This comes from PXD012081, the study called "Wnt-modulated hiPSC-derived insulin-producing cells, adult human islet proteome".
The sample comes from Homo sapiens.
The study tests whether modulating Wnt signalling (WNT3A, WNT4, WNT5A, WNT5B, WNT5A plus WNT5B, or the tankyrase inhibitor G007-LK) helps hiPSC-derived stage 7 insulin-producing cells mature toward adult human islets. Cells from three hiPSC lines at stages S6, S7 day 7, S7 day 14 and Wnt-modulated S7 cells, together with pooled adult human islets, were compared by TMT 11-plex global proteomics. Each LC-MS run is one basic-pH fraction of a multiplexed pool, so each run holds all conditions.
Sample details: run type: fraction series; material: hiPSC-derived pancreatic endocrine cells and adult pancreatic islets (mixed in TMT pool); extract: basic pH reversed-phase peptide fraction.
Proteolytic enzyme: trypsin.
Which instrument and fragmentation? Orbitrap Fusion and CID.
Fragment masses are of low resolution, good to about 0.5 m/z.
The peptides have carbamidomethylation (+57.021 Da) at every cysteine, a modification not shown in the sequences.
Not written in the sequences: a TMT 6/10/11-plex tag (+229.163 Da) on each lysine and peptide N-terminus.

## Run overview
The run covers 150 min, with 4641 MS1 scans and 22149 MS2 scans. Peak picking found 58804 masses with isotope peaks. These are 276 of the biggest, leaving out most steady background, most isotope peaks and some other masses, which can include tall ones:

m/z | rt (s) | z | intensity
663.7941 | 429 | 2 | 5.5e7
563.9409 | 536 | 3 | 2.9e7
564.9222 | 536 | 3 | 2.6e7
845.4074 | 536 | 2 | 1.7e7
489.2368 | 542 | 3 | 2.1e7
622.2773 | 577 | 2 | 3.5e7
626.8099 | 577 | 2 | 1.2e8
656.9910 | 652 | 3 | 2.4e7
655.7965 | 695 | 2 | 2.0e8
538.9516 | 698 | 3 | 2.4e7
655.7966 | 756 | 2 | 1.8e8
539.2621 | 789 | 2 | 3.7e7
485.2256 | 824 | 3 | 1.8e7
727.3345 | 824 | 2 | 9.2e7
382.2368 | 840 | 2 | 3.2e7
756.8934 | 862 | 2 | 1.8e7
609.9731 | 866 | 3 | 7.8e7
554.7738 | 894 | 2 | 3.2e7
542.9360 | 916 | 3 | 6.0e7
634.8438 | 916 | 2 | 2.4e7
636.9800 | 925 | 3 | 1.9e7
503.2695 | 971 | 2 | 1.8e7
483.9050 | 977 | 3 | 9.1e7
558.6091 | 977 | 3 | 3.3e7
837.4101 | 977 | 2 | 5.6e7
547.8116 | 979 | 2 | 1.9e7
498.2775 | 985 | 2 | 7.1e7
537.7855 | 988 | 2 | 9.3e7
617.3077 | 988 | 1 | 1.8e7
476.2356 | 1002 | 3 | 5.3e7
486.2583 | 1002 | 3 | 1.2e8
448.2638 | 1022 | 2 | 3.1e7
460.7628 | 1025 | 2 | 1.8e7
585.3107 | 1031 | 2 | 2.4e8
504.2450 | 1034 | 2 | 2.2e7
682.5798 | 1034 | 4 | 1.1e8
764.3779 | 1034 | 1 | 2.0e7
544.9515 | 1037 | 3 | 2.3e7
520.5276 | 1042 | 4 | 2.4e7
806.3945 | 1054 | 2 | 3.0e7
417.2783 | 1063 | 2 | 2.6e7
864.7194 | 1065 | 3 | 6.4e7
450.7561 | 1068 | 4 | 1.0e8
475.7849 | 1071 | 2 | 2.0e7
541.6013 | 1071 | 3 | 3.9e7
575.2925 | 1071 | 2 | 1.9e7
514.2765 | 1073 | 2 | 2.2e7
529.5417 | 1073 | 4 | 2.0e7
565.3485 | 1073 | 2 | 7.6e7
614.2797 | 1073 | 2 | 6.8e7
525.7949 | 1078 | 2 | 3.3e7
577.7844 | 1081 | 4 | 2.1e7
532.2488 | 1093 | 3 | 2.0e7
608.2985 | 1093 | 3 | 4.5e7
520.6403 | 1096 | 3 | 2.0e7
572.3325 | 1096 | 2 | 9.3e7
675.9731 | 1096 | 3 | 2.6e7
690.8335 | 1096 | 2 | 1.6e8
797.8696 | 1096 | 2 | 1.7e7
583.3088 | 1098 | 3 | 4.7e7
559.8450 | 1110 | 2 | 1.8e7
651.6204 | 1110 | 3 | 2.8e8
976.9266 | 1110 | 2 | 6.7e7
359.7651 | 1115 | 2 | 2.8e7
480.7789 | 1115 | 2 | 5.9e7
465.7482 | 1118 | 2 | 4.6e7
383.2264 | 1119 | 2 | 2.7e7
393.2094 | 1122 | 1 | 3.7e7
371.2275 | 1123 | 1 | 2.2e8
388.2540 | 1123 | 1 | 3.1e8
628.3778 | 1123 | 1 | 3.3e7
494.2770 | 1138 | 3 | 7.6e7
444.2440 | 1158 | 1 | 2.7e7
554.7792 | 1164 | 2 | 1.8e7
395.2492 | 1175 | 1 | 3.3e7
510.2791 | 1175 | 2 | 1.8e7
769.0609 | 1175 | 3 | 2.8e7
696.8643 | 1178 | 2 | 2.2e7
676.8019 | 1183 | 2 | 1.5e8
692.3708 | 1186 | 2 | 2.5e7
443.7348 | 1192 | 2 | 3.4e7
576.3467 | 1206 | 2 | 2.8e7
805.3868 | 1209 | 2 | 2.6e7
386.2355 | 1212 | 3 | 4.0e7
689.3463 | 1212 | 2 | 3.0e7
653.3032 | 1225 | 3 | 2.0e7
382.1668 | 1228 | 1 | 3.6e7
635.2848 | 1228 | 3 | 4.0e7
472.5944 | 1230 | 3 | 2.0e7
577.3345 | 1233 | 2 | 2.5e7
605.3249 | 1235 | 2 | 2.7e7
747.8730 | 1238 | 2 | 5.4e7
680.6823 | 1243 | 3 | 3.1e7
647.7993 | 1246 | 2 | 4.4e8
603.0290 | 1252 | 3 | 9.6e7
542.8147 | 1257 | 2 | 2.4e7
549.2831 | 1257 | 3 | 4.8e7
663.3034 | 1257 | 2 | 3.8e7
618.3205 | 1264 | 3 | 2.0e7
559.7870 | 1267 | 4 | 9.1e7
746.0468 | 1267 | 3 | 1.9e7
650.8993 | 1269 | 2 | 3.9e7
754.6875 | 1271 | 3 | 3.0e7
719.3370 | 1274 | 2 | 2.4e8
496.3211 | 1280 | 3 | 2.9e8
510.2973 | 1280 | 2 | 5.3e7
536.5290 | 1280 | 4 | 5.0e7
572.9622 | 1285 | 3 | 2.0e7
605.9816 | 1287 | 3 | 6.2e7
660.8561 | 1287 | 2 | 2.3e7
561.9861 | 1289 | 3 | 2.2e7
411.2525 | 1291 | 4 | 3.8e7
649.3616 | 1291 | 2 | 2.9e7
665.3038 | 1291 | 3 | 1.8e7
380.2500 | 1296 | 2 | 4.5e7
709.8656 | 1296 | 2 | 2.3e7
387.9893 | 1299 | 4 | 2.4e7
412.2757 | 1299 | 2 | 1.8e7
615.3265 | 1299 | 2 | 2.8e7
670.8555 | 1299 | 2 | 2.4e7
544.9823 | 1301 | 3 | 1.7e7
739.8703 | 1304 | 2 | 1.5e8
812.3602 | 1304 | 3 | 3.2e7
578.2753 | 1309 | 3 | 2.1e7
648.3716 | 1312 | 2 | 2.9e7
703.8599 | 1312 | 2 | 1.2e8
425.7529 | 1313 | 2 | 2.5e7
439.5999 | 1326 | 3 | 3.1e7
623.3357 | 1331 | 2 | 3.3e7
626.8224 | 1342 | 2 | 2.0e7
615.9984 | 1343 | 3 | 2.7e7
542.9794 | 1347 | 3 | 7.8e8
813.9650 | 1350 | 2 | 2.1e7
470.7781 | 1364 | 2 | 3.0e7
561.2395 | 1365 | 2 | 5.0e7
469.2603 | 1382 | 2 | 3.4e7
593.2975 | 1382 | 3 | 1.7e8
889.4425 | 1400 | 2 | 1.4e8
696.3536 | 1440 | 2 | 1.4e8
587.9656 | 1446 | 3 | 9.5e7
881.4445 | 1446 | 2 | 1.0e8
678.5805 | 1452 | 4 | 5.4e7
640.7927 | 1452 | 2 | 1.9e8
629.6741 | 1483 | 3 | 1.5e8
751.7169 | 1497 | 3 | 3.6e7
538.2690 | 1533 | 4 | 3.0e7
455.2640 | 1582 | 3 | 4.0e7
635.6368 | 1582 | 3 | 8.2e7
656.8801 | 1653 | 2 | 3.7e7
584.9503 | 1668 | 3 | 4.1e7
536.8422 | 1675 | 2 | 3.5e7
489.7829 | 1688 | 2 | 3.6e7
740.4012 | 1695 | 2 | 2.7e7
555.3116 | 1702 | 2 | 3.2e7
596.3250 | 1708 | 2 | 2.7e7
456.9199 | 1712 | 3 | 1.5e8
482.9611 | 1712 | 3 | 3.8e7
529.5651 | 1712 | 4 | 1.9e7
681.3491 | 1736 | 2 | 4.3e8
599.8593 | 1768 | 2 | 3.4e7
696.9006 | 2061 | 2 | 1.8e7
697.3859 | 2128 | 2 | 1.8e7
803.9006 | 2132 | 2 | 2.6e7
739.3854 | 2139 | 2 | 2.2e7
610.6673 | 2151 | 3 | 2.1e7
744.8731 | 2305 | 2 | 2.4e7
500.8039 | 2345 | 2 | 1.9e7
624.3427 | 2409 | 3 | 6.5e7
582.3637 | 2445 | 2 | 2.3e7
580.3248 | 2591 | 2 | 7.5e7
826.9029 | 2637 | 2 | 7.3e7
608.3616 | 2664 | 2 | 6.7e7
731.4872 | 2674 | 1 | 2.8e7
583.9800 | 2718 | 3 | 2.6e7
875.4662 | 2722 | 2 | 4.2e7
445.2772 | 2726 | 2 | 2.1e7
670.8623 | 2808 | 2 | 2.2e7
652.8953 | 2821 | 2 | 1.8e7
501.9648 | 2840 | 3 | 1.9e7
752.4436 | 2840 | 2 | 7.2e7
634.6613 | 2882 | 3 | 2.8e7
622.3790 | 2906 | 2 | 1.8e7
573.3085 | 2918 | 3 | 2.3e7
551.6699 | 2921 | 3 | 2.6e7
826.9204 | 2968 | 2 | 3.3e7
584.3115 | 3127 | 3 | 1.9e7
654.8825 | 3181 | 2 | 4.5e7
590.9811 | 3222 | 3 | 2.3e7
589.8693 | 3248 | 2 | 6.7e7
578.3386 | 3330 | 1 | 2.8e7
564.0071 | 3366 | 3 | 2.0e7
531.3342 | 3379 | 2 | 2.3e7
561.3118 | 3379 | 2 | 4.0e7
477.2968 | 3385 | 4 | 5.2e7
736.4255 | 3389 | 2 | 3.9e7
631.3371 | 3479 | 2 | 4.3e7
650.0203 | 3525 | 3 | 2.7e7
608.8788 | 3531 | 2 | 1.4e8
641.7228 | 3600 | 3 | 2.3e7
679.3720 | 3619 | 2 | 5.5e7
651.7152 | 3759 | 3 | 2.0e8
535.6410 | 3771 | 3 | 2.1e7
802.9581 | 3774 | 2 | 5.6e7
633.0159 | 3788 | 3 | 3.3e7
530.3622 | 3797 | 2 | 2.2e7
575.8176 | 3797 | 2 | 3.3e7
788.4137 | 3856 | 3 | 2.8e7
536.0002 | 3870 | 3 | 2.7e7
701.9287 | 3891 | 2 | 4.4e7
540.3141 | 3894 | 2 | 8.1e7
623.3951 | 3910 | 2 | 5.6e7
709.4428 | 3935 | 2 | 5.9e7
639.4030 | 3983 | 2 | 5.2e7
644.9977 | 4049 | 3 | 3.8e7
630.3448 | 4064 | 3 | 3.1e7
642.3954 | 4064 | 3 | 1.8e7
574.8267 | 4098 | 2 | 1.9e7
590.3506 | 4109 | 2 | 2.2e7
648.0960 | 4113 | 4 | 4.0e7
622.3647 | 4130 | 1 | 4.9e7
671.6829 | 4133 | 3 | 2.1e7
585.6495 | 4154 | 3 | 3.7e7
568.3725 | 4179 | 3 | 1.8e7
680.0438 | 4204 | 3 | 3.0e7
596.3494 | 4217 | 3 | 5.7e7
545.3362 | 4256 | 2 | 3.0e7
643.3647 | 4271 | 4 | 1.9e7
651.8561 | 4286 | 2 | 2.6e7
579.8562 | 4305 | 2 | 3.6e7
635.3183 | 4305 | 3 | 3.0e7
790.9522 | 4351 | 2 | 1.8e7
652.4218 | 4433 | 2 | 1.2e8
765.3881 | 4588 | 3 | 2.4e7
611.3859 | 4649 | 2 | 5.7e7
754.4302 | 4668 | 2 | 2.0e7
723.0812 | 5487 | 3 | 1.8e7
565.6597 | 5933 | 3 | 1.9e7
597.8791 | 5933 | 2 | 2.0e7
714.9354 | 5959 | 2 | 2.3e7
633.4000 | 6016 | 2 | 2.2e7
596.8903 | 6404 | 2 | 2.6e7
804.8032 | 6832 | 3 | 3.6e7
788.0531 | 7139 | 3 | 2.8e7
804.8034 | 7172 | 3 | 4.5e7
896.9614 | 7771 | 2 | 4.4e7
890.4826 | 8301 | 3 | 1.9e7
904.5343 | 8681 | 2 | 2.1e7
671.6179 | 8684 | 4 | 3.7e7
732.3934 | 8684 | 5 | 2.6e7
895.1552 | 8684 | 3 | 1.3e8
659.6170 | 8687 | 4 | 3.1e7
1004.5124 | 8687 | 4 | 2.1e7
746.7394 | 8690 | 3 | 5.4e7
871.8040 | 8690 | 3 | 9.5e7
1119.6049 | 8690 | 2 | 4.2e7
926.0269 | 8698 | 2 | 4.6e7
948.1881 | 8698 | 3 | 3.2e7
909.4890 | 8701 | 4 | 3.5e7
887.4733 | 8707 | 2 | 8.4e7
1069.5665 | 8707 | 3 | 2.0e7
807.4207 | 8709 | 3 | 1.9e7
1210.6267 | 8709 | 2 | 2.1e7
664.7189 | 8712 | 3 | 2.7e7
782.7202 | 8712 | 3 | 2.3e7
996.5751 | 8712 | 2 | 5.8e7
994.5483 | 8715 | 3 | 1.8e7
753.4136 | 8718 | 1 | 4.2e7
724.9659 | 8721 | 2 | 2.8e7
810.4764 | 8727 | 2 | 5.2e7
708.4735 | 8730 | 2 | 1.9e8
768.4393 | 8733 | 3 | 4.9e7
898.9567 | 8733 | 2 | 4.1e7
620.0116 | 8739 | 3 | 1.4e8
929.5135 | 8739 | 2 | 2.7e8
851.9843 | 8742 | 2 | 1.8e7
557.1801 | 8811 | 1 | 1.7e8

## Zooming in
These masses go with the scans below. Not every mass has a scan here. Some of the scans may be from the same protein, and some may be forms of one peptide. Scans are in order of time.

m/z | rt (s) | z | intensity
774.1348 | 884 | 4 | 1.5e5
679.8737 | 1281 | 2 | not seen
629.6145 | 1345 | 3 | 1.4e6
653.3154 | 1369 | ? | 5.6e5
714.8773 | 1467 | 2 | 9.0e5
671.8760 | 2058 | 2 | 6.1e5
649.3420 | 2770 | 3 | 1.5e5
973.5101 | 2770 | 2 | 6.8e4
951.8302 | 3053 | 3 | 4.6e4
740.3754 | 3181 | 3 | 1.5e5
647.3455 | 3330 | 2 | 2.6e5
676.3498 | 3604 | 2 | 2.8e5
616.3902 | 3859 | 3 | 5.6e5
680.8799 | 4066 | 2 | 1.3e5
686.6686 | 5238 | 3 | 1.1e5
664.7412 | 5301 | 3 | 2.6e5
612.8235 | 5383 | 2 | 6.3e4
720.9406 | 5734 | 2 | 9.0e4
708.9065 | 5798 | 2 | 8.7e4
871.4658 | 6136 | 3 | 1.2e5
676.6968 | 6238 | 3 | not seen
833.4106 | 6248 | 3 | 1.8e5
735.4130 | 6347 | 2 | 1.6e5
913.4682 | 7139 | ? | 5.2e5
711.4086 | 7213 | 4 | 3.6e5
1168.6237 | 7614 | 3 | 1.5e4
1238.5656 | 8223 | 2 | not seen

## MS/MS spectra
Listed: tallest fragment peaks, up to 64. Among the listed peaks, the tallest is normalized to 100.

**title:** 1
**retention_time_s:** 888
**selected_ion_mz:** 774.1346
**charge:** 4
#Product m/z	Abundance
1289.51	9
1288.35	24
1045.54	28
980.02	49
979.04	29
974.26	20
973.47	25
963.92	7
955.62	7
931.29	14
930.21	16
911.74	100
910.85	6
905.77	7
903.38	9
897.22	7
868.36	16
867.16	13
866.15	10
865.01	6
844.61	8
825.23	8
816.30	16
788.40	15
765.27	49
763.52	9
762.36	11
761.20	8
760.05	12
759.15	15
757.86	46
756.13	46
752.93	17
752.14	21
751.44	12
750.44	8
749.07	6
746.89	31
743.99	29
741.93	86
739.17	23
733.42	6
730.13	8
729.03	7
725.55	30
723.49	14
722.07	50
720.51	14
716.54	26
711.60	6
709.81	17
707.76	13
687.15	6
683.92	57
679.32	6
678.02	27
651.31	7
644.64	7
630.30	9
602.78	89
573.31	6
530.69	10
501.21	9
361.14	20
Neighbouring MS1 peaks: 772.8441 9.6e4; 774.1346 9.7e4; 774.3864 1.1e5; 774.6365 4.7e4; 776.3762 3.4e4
Top candidate: AAEEQGDDQDSEKSKPAGSDGER, very strong, 99%
From: Heterogeneous nuclear ribonucleoprotein U-like protein 2 (HNRNPUL2, Q1KMD3)
Matched peaks: b20(3+) (911.74), y13(3+) (602.78), y15(3+) (683.92), y16(3+) (722.07), b12-H2O(2+) (743.99), b8 (1045.54), y3 (361.14), b7 (930.21), y8 (788.40), y11(3+) (530.69), b4 (630.30), y13(2+) (903.38), b3 (501.21), b18(3+) (844.61), y9(2+) (573.31), y20(3+) (865.01), b11-H2O(2+) (679.32)

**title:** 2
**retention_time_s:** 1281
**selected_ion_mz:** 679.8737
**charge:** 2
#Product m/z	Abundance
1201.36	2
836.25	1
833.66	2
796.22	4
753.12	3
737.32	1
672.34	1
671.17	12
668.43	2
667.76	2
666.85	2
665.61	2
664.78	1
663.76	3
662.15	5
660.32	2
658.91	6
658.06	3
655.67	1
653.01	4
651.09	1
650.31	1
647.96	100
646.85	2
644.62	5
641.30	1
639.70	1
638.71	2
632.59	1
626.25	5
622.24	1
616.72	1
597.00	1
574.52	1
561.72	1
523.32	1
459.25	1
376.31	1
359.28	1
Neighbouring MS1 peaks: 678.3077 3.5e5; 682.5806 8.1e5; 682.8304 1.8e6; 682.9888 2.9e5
Top candidate: ESQYVM(ox)K, strong, 90%
From: Neuroserpin (SERPINI1, Q99574)
Matched peaks: precursor-H2O(2+) (671.17)

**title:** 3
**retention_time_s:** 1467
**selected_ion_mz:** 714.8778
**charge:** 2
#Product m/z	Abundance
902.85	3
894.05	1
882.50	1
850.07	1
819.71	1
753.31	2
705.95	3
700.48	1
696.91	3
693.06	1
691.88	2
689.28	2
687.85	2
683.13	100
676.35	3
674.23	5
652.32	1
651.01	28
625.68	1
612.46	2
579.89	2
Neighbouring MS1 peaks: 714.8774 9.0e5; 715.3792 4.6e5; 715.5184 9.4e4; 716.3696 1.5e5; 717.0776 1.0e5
Top candidate: ALM(ox)DETM(ox)K, weak, 60%
From: Apolipoprotein E (APOE, P02649), if the peptide is right
Matched peaks: precursor-H2O(2+) (705.95), b4 (676.35), y4 (753.31)

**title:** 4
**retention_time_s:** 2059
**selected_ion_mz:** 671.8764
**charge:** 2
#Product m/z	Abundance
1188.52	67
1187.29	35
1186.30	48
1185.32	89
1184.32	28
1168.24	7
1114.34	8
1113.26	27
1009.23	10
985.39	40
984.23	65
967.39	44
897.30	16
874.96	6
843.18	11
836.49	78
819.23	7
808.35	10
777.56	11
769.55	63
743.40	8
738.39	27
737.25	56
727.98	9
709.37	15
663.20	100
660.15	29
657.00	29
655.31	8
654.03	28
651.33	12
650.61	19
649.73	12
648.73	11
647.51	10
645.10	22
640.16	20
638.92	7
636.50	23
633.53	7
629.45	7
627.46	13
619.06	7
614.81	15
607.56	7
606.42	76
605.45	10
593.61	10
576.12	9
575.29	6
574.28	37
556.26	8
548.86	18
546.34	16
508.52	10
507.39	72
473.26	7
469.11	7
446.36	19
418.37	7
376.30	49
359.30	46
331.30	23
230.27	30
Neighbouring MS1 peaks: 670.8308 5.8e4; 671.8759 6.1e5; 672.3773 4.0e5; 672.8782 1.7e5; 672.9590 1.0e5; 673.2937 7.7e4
Top candidate: ESQYVMK, very strong, 99%
From: Neuroserpin (SERPINI1, Q99574)
Matched peaks: precursor-H2O(2+) (663.20), b5 (836.49), y3 (606.42), y2 (507.39), y6 (984.23), y4 (769.55), b4 (737.25), y1 (376.30), b1 (359.30), b6 (967.39), y6 13C (985.39), b3 (574.28), b4 13C (738.39), a1 (331.30), b2 (446.36), y5 (897.30), a3 (546.34), y2 13C (508.52), b3-H2O (556.26), a2 (418.37), y3 13C (607.56), b3 13C (575.29)

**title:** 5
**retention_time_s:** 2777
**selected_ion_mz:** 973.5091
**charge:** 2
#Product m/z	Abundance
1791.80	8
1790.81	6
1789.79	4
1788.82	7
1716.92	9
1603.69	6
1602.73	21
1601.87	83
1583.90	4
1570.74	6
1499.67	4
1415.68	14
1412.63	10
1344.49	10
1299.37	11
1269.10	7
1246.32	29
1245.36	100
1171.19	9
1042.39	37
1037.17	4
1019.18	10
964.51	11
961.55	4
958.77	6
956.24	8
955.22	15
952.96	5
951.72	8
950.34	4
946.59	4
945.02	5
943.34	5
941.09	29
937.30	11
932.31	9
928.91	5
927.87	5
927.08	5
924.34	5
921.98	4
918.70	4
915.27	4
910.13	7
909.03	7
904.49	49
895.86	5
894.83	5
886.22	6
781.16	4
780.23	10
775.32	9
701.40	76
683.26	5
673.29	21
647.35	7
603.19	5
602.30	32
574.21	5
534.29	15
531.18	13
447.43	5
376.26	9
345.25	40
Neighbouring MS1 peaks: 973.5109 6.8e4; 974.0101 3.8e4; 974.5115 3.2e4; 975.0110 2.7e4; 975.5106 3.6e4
Top candidate: N(deam)GEAVPEDEQISAK, very strong, 98%
From: Kinesin heavy chain isoform 5C (KIF5C, O60282)
Matched peaks: y9 (1245.36), y13 (1601.87), b5 (701.40), y6 (904.49), b1 (345.25), b8 (1042.39), b4 (602.30), y9 13C (1246.32), y13 13C (1602.73), a5 (673.29), y3 (534.29), y11 (1415.68), b3 (531.18), b10 (1299.37), precursor-H2O(2+) (964.51), b11 (1412.63), b6-H2O (780.23), y10 (1344.49), b9 (1171.19), y5 (775.32), y1 (376.26), y4 (647.35), b13 (1570.74), y2 (447.43), b4 13C (603.19), a4 (574.21), b5-H2O (683.26), b12 (1499.67), b6-H2O 13C (781.16), y13-H2O (1583.90)

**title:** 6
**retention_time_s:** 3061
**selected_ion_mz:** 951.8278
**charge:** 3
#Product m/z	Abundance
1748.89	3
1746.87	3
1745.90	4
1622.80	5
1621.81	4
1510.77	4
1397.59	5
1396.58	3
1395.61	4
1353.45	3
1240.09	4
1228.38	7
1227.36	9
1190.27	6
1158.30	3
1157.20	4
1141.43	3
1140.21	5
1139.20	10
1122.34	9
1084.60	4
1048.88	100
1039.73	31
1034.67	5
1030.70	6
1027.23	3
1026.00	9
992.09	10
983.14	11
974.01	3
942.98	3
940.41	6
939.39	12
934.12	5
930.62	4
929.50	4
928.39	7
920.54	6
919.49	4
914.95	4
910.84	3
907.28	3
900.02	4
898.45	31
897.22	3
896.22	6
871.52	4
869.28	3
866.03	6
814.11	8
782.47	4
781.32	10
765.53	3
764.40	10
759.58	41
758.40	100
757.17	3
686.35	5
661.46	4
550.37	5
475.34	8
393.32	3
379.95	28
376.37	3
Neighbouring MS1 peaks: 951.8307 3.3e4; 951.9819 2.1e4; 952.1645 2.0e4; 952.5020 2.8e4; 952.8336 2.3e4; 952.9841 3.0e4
Top candidate: TGSPGGPGVSGGSPAGGAGGGSSGLPPSTK, strong, 90%
From: Cytoplasmic dynein 1 light intermediate chain 1 (DYNC1LI1, Q9Y6G9)
Matched peaks: y5 (758.40), b25(2+) (1048.88), y5 13C (759.58), b25-H2O(2+) (1039.73), y5(2+) (379.95), b9 (939.39), b24-H2O(2+) (983.14), b24(2+) (992.09), b13 (1227.36), b12-H2O (1122.34), b3 (475.34), y17(2+) (814.11), y7 (928.39), b13 13C (1228.38), b9 13C (940.41), y27(2+) (1190.27), b6 (686.35), y7 13C (929.50), b15 (1395.61), y4 (661.46), y6 (871.52), y1 (376.37), b15 13C (1396.58), b22-H2O(2+) (910.84)

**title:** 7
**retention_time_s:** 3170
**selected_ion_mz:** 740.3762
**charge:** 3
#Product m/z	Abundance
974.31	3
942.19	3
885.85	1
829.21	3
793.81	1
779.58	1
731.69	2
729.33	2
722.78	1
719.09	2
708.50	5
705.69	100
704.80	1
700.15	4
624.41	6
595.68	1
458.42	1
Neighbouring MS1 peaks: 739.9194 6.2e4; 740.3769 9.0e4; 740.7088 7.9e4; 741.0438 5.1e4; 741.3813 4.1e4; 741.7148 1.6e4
Top candidate: DCHHLGIQNNFDYK, weak, 60%
From: Deoxynucleoside triphosphate triphosphohydrolase SAMHD1 (SAMHD1, Q9Y3Z3), if the peptide is right
Matched peaks: b3-H2O (624.41)

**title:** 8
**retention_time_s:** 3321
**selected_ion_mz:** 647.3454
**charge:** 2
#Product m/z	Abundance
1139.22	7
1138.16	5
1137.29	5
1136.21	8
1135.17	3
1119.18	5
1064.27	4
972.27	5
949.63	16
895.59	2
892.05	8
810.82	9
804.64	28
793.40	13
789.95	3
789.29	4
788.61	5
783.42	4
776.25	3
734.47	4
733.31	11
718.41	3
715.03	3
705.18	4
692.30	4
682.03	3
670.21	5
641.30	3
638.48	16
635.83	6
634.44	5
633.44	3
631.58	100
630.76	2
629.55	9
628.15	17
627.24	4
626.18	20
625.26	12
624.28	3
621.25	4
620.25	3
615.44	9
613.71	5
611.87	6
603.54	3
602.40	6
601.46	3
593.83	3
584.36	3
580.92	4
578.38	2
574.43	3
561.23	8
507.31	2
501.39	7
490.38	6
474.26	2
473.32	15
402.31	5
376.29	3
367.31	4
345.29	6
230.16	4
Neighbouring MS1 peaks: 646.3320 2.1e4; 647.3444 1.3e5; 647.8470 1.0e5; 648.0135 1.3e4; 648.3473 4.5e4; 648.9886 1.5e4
Top candidate: DGVTMAPAFR, very strong, 99%
From: Fibronectin type III and SPRY domain-containing protein 1 (FSD1, Q9BTV5)
Matched peaks: b6 (804.64), y9 (949.63), precursor-H2O(2+) (638.48), a3 or y4-NH3 (473.32), y7 (793.40), b5 (733.31), y5 (561.23), b3 (501.39), b1 (345.29), y4 (490.38), b4 (602.40), b2 (402.31), y6 (692.30), b5 13C (734.47), y3-NH3 (376.29), b4 13C (603.54), a4 (574.43), b4-H2O (584.36)

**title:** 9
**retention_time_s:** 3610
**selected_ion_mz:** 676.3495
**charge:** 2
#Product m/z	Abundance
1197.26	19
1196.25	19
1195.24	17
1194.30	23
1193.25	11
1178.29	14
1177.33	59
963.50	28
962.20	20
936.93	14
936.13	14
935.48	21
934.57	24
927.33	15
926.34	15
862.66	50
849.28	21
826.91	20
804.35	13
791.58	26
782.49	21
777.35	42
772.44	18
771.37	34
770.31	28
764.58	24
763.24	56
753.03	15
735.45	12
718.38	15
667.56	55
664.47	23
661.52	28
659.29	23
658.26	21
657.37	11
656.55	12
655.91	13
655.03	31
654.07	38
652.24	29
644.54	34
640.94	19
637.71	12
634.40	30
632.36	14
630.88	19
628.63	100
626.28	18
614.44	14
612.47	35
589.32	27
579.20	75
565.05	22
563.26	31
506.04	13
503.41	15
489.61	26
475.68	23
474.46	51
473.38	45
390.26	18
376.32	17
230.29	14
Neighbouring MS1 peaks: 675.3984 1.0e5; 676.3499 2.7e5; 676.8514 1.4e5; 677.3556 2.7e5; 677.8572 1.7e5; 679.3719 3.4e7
Top candidate: CLMEVTVDR, very strong, 99%
From: E3 ubiquitin-protein ligase UBR5 (UBR5, O95071)
Matched peaks: b8 (1177.33), b4 (763.24), precursor-H2O(2+) (667.56), b5 (862.66), b3 (634.40), b6 (963.50), y5 (589.32), y7 (849.28), b1 (390.26), b2 (503.41), y6 (718.38), b8 13C (1178.29)

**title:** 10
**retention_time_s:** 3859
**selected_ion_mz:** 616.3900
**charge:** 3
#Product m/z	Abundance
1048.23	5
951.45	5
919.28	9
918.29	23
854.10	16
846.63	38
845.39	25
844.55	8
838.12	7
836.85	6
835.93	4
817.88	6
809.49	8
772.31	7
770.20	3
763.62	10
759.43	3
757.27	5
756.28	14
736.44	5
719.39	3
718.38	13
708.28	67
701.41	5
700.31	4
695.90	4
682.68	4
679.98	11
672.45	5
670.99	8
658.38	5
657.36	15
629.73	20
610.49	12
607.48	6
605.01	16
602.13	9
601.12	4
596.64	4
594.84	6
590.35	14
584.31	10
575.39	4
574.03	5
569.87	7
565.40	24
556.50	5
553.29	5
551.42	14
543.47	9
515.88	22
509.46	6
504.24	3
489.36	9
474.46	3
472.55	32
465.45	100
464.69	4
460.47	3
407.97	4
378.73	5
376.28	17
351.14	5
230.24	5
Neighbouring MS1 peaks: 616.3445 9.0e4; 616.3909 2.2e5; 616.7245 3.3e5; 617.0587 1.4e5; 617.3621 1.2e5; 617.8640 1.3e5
Top candidate: NKLDTVQTLK, very strong, 99%
From: S1 RNA-binding domain-containing protein 1 (SRBD1, Q8N5C6)
Matched peaks: b4(2+) (465.45), b5(2+) (515.88), b7(2+) (629.73), y1 (376.28), y3 (590.35), y4 (718.38), precursor-H2O(3+) (610.49), b8(2+) (679.98), y2 (489.36), b9(2+) (736.44), y8(2+) (574.03), y4 13C (719.39)

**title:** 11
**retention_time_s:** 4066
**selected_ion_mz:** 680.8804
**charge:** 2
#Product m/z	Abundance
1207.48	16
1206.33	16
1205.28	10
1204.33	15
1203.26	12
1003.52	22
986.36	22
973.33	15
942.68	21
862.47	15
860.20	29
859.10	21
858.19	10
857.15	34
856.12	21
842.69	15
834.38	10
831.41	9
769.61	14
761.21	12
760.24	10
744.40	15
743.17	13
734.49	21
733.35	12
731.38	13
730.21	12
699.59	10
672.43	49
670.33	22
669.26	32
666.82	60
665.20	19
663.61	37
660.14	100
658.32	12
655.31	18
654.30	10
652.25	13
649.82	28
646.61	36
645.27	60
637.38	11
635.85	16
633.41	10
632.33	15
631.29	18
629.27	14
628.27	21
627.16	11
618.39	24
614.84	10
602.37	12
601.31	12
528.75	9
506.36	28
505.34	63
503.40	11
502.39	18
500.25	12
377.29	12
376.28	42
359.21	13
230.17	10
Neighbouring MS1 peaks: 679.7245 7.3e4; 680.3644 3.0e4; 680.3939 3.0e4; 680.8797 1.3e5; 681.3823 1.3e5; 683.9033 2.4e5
Top candidate: ELEEEITLR, weak, 40%
From: Rho-associated protein kinase 2 (ROCK2, O75116), if the peptide is right
Matched peaks: y5 (631.29), y4 (502.39), b1 (359.21), b3 (601.31), b4 (730.21), y6 (760.24)

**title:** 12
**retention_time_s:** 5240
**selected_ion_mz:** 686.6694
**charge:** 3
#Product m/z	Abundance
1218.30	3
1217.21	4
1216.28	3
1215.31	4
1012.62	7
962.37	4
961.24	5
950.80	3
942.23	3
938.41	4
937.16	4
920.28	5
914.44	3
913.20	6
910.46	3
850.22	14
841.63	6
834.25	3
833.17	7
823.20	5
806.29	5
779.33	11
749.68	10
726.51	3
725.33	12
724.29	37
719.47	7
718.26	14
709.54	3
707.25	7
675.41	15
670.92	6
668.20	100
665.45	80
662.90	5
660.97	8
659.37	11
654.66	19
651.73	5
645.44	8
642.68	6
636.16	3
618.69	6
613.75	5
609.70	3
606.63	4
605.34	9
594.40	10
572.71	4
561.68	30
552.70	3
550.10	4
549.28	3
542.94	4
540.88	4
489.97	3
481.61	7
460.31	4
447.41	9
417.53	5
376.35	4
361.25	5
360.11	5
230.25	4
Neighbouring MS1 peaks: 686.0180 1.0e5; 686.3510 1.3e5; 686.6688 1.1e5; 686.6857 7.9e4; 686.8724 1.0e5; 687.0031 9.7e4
Top candidate: N(deam)FILDQCNVYNSGQR, strong, 95%
From: Heterogeneous nuclear ribonucleoprotein U-like protein 2 (HNRNPUL2, Q1KMD3)
Matched peaks: b9(2+) (668.20), y6 (724.29), b7(2+) (561.68), b4 or y12-H2O(2+) (718.26), b12(2+) (850.22), y6 13C (725.33), b10(2+) (749.68), b3 (605.34), y4 (447.41), y6-NH3 (707.25), y11(2+) (670.92), y3 (360.11), y9(2+) (549.28)

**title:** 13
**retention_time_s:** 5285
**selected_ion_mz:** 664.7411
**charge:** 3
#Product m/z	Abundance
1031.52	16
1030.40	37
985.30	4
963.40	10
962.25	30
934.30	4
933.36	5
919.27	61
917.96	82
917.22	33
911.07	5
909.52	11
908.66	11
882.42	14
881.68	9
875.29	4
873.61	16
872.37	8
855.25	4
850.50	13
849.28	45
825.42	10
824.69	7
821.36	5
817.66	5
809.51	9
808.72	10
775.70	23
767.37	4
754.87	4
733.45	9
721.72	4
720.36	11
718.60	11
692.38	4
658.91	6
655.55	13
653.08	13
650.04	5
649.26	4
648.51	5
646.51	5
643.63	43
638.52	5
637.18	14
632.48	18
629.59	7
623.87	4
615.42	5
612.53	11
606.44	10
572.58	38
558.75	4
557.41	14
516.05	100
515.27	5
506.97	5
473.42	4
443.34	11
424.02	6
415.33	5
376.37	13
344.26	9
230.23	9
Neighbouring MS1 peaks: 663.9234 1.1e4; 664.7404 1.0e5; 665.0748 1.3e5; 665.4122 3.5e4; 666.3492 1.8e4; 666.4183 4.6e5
Top candidate: NVNYEIPSLKK, very strong, 99%
From: CDK5 regulatory subunit-associated protein 3 (CDK5RAP3, Q96JB5)
Matched peaks: y5(2+) (516.05), b5 (849.28), y6(2+) (572.58), y5 (1030.40), b6 (962.25), y9(2+) (775.70), y5 13C (1031.52), b3 (557.41), y7(2+) (637.18), y1 (376.37), b4 (720.36), b2 (443.34), y8(2+) (718.60), y10(2+) (825.42), b6 13C (963.40), b1 (344.26), y2 (733.45), y3(2+) (424.02), precursor-H2O(3+) (658.91), a2 (415.33), a4 (692.38)

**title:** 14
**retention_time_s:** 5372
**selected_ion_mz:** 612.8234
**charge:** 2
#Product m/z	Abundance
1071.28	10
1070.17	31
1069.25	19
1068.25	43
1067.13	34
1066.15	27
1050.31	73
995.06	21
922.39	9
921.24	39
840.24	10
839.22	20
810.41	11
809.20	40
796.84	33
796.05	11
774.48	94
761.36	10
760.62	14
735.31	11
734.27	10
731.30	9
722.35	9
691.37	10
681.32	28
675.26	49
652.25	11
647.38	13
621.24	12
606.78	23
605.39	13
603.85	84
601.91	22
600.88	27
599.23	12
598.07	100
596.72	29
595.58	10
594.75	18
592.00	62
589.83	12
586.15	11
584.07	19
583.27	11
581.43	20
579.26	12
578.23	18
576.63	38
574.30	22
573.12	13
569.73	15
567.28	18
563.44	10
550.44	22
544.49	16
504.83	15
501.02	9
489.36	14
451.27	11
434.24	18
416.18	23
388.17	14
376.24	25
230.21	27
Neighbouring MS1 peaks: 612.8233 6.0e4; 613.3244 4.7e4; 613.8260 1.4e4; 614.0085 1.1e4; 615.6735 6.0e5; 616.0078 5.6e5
Top candidate: WCVVFER, very strong, 98%
From: CWF19-like protein 1 (CWF19L1, Q69YN2)
Matched peaks: b4 (774.48), precursor-H2O(2+) (603.85), b6 (1050.31), b3 (675.26), y6 (809.20), b5 (921.24), b1 (416.18), a1 (388.17), a3 (647.38), y3 (451.27), b5 13C (922.39)

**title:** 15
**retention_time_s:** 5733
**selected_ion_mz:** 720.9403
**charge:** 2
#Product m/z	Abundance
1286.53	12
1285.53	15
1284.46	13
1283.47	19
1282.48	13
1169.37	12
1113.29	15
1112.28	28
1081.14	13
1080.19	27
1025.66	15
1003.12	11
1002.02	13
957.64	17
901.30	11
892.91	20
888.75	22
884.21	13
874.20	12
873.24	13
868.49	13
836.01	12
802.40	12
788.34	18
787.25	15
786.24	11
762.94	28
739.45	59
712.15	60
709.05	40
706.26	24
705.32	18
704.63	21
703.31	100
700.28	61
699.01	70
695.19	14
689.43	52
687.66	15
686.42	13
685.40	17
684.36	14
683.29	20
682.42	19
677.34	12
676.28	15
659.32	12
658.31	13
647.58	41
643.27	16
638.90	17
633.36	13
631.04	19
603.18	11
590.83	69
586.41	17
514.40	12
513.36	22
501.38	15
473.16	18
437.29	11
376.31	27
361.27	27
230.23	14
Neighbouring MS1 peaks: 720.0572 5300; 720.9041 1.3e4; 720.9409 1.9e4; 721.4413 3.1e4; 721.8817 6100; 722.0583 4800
Top candidate: VSGLQLTLQPR, strong, 90%
From: Autophagy-related protein 2 homolog A (ATG2A, Q2TAZ0)
Matched peaks: precursor-H2O(2+) (712.15), y4 (513.36), b3 (473.16), b4 (586.41), y9 (1025.66)

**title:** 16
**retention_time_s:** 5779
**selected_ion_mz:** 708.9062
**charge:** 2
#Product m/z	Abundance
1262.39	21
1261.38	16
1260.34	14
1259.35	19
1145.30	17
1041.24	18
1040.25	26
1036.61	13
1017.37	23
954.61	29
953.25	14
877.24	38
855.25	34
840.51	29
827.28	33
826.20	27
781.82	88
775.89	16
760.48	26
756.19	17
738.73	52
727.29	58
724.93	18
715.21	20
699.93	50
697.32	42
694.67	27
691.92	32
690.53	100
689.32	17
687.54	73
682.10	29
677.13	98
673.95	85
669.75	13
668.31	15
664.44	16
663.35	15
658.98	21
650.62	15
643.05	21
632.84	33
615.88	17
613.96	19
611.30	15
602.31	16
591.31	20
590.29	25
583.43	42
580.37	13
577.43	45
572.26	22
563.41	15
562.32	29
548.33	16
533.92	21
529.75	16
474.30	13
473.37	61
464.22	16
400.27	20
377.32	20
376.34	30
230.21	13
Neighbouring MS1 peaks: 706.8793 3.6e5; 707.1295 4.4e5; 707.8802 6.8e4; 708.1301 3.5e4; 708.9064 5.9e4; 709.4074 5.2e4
Top candidate: FSLLPTEQPR, very strong, 99%
From: Adrenocortical dysplasia protein homolog (ACD, Q96AP0)
Matched peaks: b4 (690.53), y6 (727.29), precursor-H2O(2+) (699.93), b3 (577.43), y7 (840.51), y3 (400.27), b2 (464.22)

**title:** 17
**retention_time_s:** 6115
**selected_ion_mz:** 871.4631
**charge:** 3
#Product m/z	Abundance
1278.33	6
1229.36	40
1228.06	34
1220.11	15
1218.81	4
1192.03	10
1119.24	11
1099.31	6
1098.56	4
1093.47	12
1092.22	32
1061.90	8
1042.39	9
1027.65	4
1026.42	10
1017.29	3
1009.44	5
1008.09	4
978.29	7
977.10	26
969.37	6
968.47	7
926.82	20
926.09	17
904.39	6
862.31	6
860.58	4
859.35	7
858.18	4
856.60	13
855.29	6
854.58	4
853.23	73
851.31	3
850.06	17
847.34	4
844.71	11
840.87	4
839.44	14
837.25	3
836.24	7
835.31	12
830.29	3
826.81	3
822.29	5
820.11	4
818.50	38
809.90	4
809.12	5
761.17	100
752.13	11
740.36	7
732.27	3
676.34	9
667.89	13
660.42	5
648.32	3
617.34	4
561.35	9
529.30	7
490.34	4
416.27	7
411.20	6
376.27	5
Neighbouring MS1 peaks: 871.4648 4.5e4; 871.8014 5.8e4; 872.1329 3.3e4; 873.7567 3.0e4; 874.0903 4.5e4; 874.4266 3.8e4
Top candidate: GELFWDN(deam)GETKDTVANK, strong, 95%
From: Maltase-glucoamylase (MGAM, O43451)
Matched peaks: y5 (761.17), y11(2+) (818.50), b7 (1092.22), b6 or b13(2+) (977.10), b12(2+) (926.82), y8(2+) (667.89), y10-NH3(2+) or y10-H2O(2+) (752.13), b16(2+) (1119.24), b14(2+) (1026.42), b4 (676.34), y14(2+) (1042.39), y3 (561.35), b15(2+) (1061.90), b5 (862.31), b9 (1278.33), y6-H2O (858.18), y9(2+) (732.27)

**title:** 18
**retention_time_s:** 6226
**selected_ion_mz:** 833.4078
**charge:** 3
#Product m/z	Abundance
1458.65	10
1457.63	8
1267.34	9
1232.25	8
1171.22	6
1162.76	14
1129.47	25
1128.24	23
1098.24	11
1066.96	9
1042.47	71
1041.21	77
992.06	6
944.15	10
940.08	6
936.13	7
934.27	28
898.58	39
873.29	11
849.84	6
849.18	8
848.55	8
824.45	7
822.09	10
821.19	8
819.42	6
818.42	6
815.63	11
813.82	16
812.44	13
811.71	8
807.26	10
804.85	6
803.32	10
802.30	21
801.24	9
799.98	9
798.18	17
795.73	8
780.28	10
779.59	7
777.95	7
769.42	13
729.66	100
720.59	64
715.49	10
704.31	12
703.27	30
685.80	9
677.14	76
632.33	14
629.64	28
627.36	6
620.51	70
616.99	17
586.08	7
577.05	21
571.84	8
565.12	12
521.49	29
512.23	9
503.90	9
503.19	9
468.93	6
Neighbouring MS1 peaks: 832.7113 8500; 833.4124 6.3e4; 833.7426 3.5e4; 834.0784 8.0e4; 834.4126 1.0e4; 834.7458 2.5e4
Top candidate: HNYYESFSLSPAAVADNVER, very strong, 99%
From: Bifunctional arginine demethylase and lysyl-hydroxylase JMJD6 (JMJD6, Q6NYC1)
Matched peaks: b10(2+) (729.66), y10 (1041.21), b10-H2O(2+) or b10-NH3(2+) (720.59), b14(2+) (898.58), y6 (703.27), y10(2+) (521.49), b15(2+) (934.27), y7 (802.30), b12(2+) (813.82), b19(2+) (1162.76), y5 (632.33), y6 13C (704.31), y11(2+) (565.12), y8 (873.29), b18(2+) (1098.24), b4 (807.26), y9 (944.15), y7 13C (803.32), y14-NH3 (1458.65), y19(2+) (1066.96), b9(2+) (685.80), b6(2+) or y10-H2O(2+) (512.23), b10 (1457.63), b13(2+) (849.18), b5 (936.13), b11(2+) (777.95), b5(2+) (468.93)

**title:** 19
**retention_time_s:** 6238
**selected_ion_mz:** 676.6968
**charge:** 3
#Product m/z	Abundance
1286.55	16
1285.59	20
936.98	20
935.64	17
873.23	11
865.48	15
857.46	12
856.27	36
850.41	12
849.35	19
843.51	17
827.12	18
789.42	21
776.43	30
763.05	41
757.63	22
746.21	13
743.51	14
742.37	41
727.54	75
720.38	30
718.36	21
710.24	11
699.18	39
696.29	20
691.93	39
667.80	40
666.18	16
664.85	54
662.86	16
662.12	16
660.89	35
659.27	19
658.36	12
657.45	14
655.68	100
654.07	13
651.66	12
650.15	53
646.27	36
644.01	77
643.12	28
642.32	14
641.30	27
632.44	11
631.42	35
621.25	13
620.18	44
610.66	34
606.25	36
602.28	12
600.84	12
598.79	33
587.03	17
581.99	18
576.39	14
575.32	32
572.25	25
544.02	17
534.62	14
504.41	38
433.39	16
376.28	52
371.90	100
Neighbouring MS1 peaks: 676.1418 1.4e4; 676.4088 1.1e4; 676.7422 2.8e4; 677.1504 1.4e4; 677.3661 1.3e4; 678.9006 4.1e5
Top candidate: ADLDIVTM(ox)DYAAQK, strong, 90%
From: tRNA pseudouridine(38/39) synthase (PUS3, Q9BZE2)
Matched peaks: b11(2+) (727.54), y1 (376.28), b12(2+) (763.05), b10(2+) (691.93), y2 (504.41), y4 (646.27), b6 (856.27), b9(2+) (610.66), y3 (575.32), b11-H2O(2+) (718.36), b13(2+) (827.12), y8(2+) (587.03), y3 13C (576.39), b6 13C (857.46)

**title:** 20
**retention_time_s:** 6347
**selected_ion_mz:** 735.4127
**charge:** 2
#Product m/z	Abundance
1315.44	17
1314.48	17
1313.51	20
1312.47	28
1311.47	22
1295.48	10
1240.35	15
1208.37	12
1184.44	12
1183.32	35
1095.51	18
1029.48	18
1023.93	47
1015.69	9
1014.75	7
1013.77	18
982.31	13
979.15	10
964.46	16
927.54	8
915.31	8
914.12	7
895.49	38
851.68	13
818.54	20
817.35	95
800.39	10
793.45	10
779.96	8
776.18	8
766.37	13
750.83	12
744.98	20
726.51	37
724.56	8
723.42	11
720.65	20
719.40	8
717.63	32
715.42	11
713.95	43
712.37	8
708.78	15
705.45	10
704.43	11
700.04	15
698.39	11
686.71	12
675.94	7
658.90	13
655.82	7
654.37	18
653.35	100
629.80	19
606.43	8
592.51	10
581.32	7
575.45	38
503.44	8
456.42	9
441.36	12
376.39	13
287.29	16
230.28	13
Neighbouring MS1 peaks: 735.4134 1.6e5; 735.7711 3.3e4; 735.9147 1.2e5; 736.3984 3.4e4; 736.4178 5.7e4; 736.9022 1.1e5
Top candidate: GPGPDLESLISR, very strong, 99%
From: GDP-D-glucose phosphorylase 1 (GDPGP1, Q6ZNW5)
Matched peaks: b5 (653.35), y7 (817.35), b7 (895.49), y5 (575.45), precursor-H2O(2+) (726.51), y11 (1183.32), y7 13C (818.54), b9 (1095.51), b5 13C (654.37), y9 (1029.48), b8-H2O (964.46), b1 (287.29), b6 (766.37), b8 (982.31), b3 (441.36), y11 13C (1184.44), y6 (704.43), b11 (1295.48), y7-NH3 (800.39), y11(2+) (592.51), y8-NH3 (915.31)

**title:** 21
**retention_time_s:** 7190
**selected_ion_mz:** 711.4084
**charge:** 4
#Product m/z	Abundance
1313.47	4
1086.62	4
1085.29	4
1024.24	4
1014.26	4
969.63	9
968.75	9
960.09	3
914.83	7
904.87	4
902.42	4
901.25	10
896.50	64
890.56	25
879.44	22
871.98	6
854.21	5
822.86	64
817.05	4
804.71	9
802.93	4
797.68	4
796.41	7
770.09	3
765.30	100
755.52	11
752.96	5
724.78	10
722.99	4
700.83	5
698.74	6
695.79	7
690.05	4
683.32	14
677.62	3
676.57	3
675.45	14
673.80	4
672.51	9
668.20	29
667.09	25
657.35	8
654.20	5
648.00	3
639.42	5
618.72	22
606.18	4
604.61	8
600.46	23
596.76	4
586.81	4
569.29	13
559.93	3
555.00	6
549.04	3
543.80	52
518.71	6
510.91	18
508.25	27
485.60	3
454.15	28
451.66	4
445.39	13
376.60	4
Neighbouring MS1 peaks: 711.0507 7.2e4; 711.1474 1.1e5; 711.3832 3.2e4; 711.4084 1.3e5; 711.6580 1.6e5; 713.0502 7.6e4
Top candidate: FKGDETVVIGQGKPYVFDR, very strong, 99%
From: Kinesin heavy chain isoform 5C (KIF5C, O60282)
Matched peaks: y18(3+) (822.86), b8(2+) (668.20), b4(2+) (454.15), b18(3+) (890.56), b7(2+) (618.72), b13(3+) (683.32), b6(2+) (569.29), b9(2+) (724.78), y12(2+) (804.71), y6 (796.41), y13(2+) (854.21), b10(2+) (752.96), b13(2+) (1024.24)

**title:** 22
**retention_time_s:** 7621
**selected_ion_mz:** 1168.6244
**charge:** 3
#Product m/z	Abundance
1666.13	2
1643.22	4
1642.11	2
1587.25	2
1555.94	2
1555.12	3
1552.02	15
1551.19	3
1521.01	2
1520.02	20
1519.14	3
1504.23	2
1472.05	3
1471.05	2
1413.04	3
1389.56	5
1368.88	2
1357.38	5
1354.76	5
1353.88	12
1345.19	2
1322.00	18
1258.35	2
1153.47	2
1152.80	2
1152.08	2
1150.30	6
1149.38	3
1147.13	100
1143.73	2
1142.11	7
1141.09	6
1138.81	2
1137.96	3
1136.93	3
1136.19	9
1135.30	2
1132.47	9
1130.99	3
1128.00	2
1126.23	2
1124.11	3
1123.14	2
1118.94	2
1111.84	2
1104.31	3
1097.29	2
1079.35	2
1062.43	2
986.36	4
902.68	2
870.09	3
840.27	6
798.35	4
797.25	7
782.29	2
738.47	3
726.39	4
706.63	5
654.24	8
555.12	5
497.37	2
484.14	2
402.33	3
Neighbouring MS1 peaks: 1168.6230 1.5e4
Top candidate: TAPVQAPPAPVIVTETPEPAM(ox)TSGVYRPPGAR selected as M+1, moderate, 70% / TAPVQAPPAPVIVTETPEPAMTSGVYRPP(ox)GAR selected as M+1, very weak, 15% / TAPVQAPPAPVIVTETPEP(ox)AMTSGVYRPPGAR selected as M+1, very weak, 5%
Too few site-determining ions to place the modification firmly.
From: Protein CDV3 homolog (CDV3, Q9UKY7)
Matched peaks (first sequence): y26(2+) (1353.88), b6 (797.25), b5 (726.39), b2 (402.33), y30(2+) (1551.19), y14(2+) (738.47), b13 (1471.05), y5 (497.37), b9 (1062.43), y21(2+) (1123.14)

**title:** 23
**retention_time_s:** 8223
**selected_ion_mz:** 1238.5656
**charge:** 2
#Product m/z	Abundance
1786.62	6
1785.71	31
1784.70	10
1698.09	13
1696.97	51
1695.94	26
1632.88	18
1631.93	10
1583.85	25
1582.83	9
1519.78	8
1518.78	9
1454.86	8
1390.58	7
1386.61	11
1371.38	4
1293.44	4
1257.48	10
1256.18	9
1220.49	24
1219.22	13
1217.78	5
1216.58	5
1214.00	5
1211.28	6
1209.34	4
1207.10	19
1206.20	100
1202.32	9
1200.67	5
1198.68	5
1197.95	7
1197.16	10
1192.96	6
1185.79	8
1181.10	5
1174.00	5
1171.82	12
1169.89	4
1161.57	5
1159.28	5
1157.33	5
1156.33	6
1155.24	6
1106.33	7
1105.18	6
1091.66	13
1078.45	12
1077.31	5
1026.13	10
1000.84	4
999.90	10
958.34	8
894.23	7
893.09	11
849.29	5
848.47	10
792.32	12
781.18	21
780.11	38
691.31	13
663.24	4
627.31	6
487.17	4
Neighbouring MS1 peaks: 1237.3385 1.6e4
Top candidate: QM(ox)SVPGIFNPHEIPEEMCD selected as M+1, moderate, 70% / QM(ox)SVPGIFN(deam)PHEIPEEMCD, very weak, 25%
The 1 Da shift has two readings: isotope or deamidation.
From: Exportin-1 (XPO1, O14980)
Matched peaks (first sequence): y6 (780.11), b13 (1695.94), y6 13C (781.18), b4 (691.31), b17(2+) (1091.66), y7 or y15(2+) (893.09), b16(2+) (1026.13), y15 (1784.70), b13(2+) (848.47), y10 (1256.18), b12 (1582.83), b7 (958.34), y9 (1159.28), b2-H2O (487.17), a4 (663.24)

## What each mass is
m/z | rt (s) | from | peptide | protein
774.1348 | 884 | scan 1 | AAEEQGDDQDSEKSKPAGSDGER | HNRNPUL2
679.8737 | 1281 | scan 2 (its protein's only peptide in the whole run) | ESQYVM(ox)K | SERPINI1 (rests on one peptide)
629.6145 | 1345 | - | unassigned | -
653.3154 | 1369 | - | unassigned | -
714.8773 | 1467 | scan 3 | ALM(ox)DETM(ox)K (uncertain) | APOE, if the peptide is right
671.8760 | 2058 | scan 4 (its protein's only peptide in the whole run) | ESQYVMK | SERPINI1 (rests on one peptide)
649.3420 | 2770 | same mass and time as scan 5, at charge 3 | N(deam)GEAVPEDEQISAK | KIF5C
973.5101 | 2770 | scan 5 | N(deam)GEAVPEDEQISAK | KIF5C
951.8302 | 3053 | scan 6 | TGSPGGPGVSGGSPAGGAGGGSSGLPPSTK | DYNC1LI1
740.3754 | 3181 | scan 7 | DCHHLGIQNNFDYK (uncertain) | SAMHD1, if the peptide is right
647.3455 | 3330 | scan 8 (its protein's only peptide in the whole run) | DGVTMAPAFR | FSD1 (rests on one peptide)
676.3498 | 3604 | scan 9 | CLMEVTVDR | UBR5
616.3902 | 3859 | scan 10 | NKLDTVQTLK | SRBD1
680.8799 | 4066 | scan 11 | ELEEEITLR (only a guess) | ROCK2, if the peptide is right
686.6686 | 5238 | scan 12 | N(deam)FILDQCNVYNSGQR | HNRNPUL2
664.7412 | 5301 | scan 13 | NVNYEIPSLKK | CDK5RAP3
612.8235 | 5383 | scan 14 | WCVVFER | CWF19L1
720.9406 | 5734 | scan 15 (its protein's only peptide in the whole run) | VSGLQLTLQPR | ATG2A (rests on one peptide)
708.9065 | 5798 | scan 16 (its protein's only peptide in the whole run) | FSLLPTEQPR | ACD (rests on one peptide)
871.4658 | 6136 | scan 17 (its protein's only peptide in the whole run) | GELFWDN(deam)GETKDTVANK | MGAM (rests on one peptide)
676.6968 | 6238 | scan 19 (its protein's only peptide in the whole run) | ADLDIVTM(ox)DYAAQK | PUS3 (rests on one peptide)
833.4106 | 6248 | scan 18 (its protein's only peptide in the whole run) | HNYYESFSLSPAAVADNVER | JMJD6 (rests on one peptide)
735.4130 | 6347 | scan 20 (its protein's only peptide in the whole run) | GPGPDLESLISR | GDPGP1 (rests on one peptide)
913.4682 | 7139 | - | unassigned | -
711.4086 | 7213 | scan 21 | FKGDETVVIGQGKPYVFDR | KIF5C
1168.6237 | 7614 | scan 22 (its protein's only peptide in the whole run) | TAPVQAPPAPVIVTETPEPAM(ox)TSGVYRPPGAR selected as M+1 (site uncertain) | CDV3 (rests on one peptide)
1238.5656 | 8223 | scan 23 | QM(ox)SVPGIFNPHEIPEEMCD selected as M+1 (uncertain) | XPO1

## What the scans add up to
- Scans 1 and 12: 2 peptides of Heterogeneous nuclear ribonucleoprotein U-like protein 2 (HNRNPUL2, Q1KMD3). These scans cover residues 175-197 and 532-546 of its 747 residues.
- Scans 5 and 21: 2 peptides of Kinesin heavy chain isoform 5C (KIF5C, O60282). These scans cover residues 33-51 and 372-385 of its 957 residues.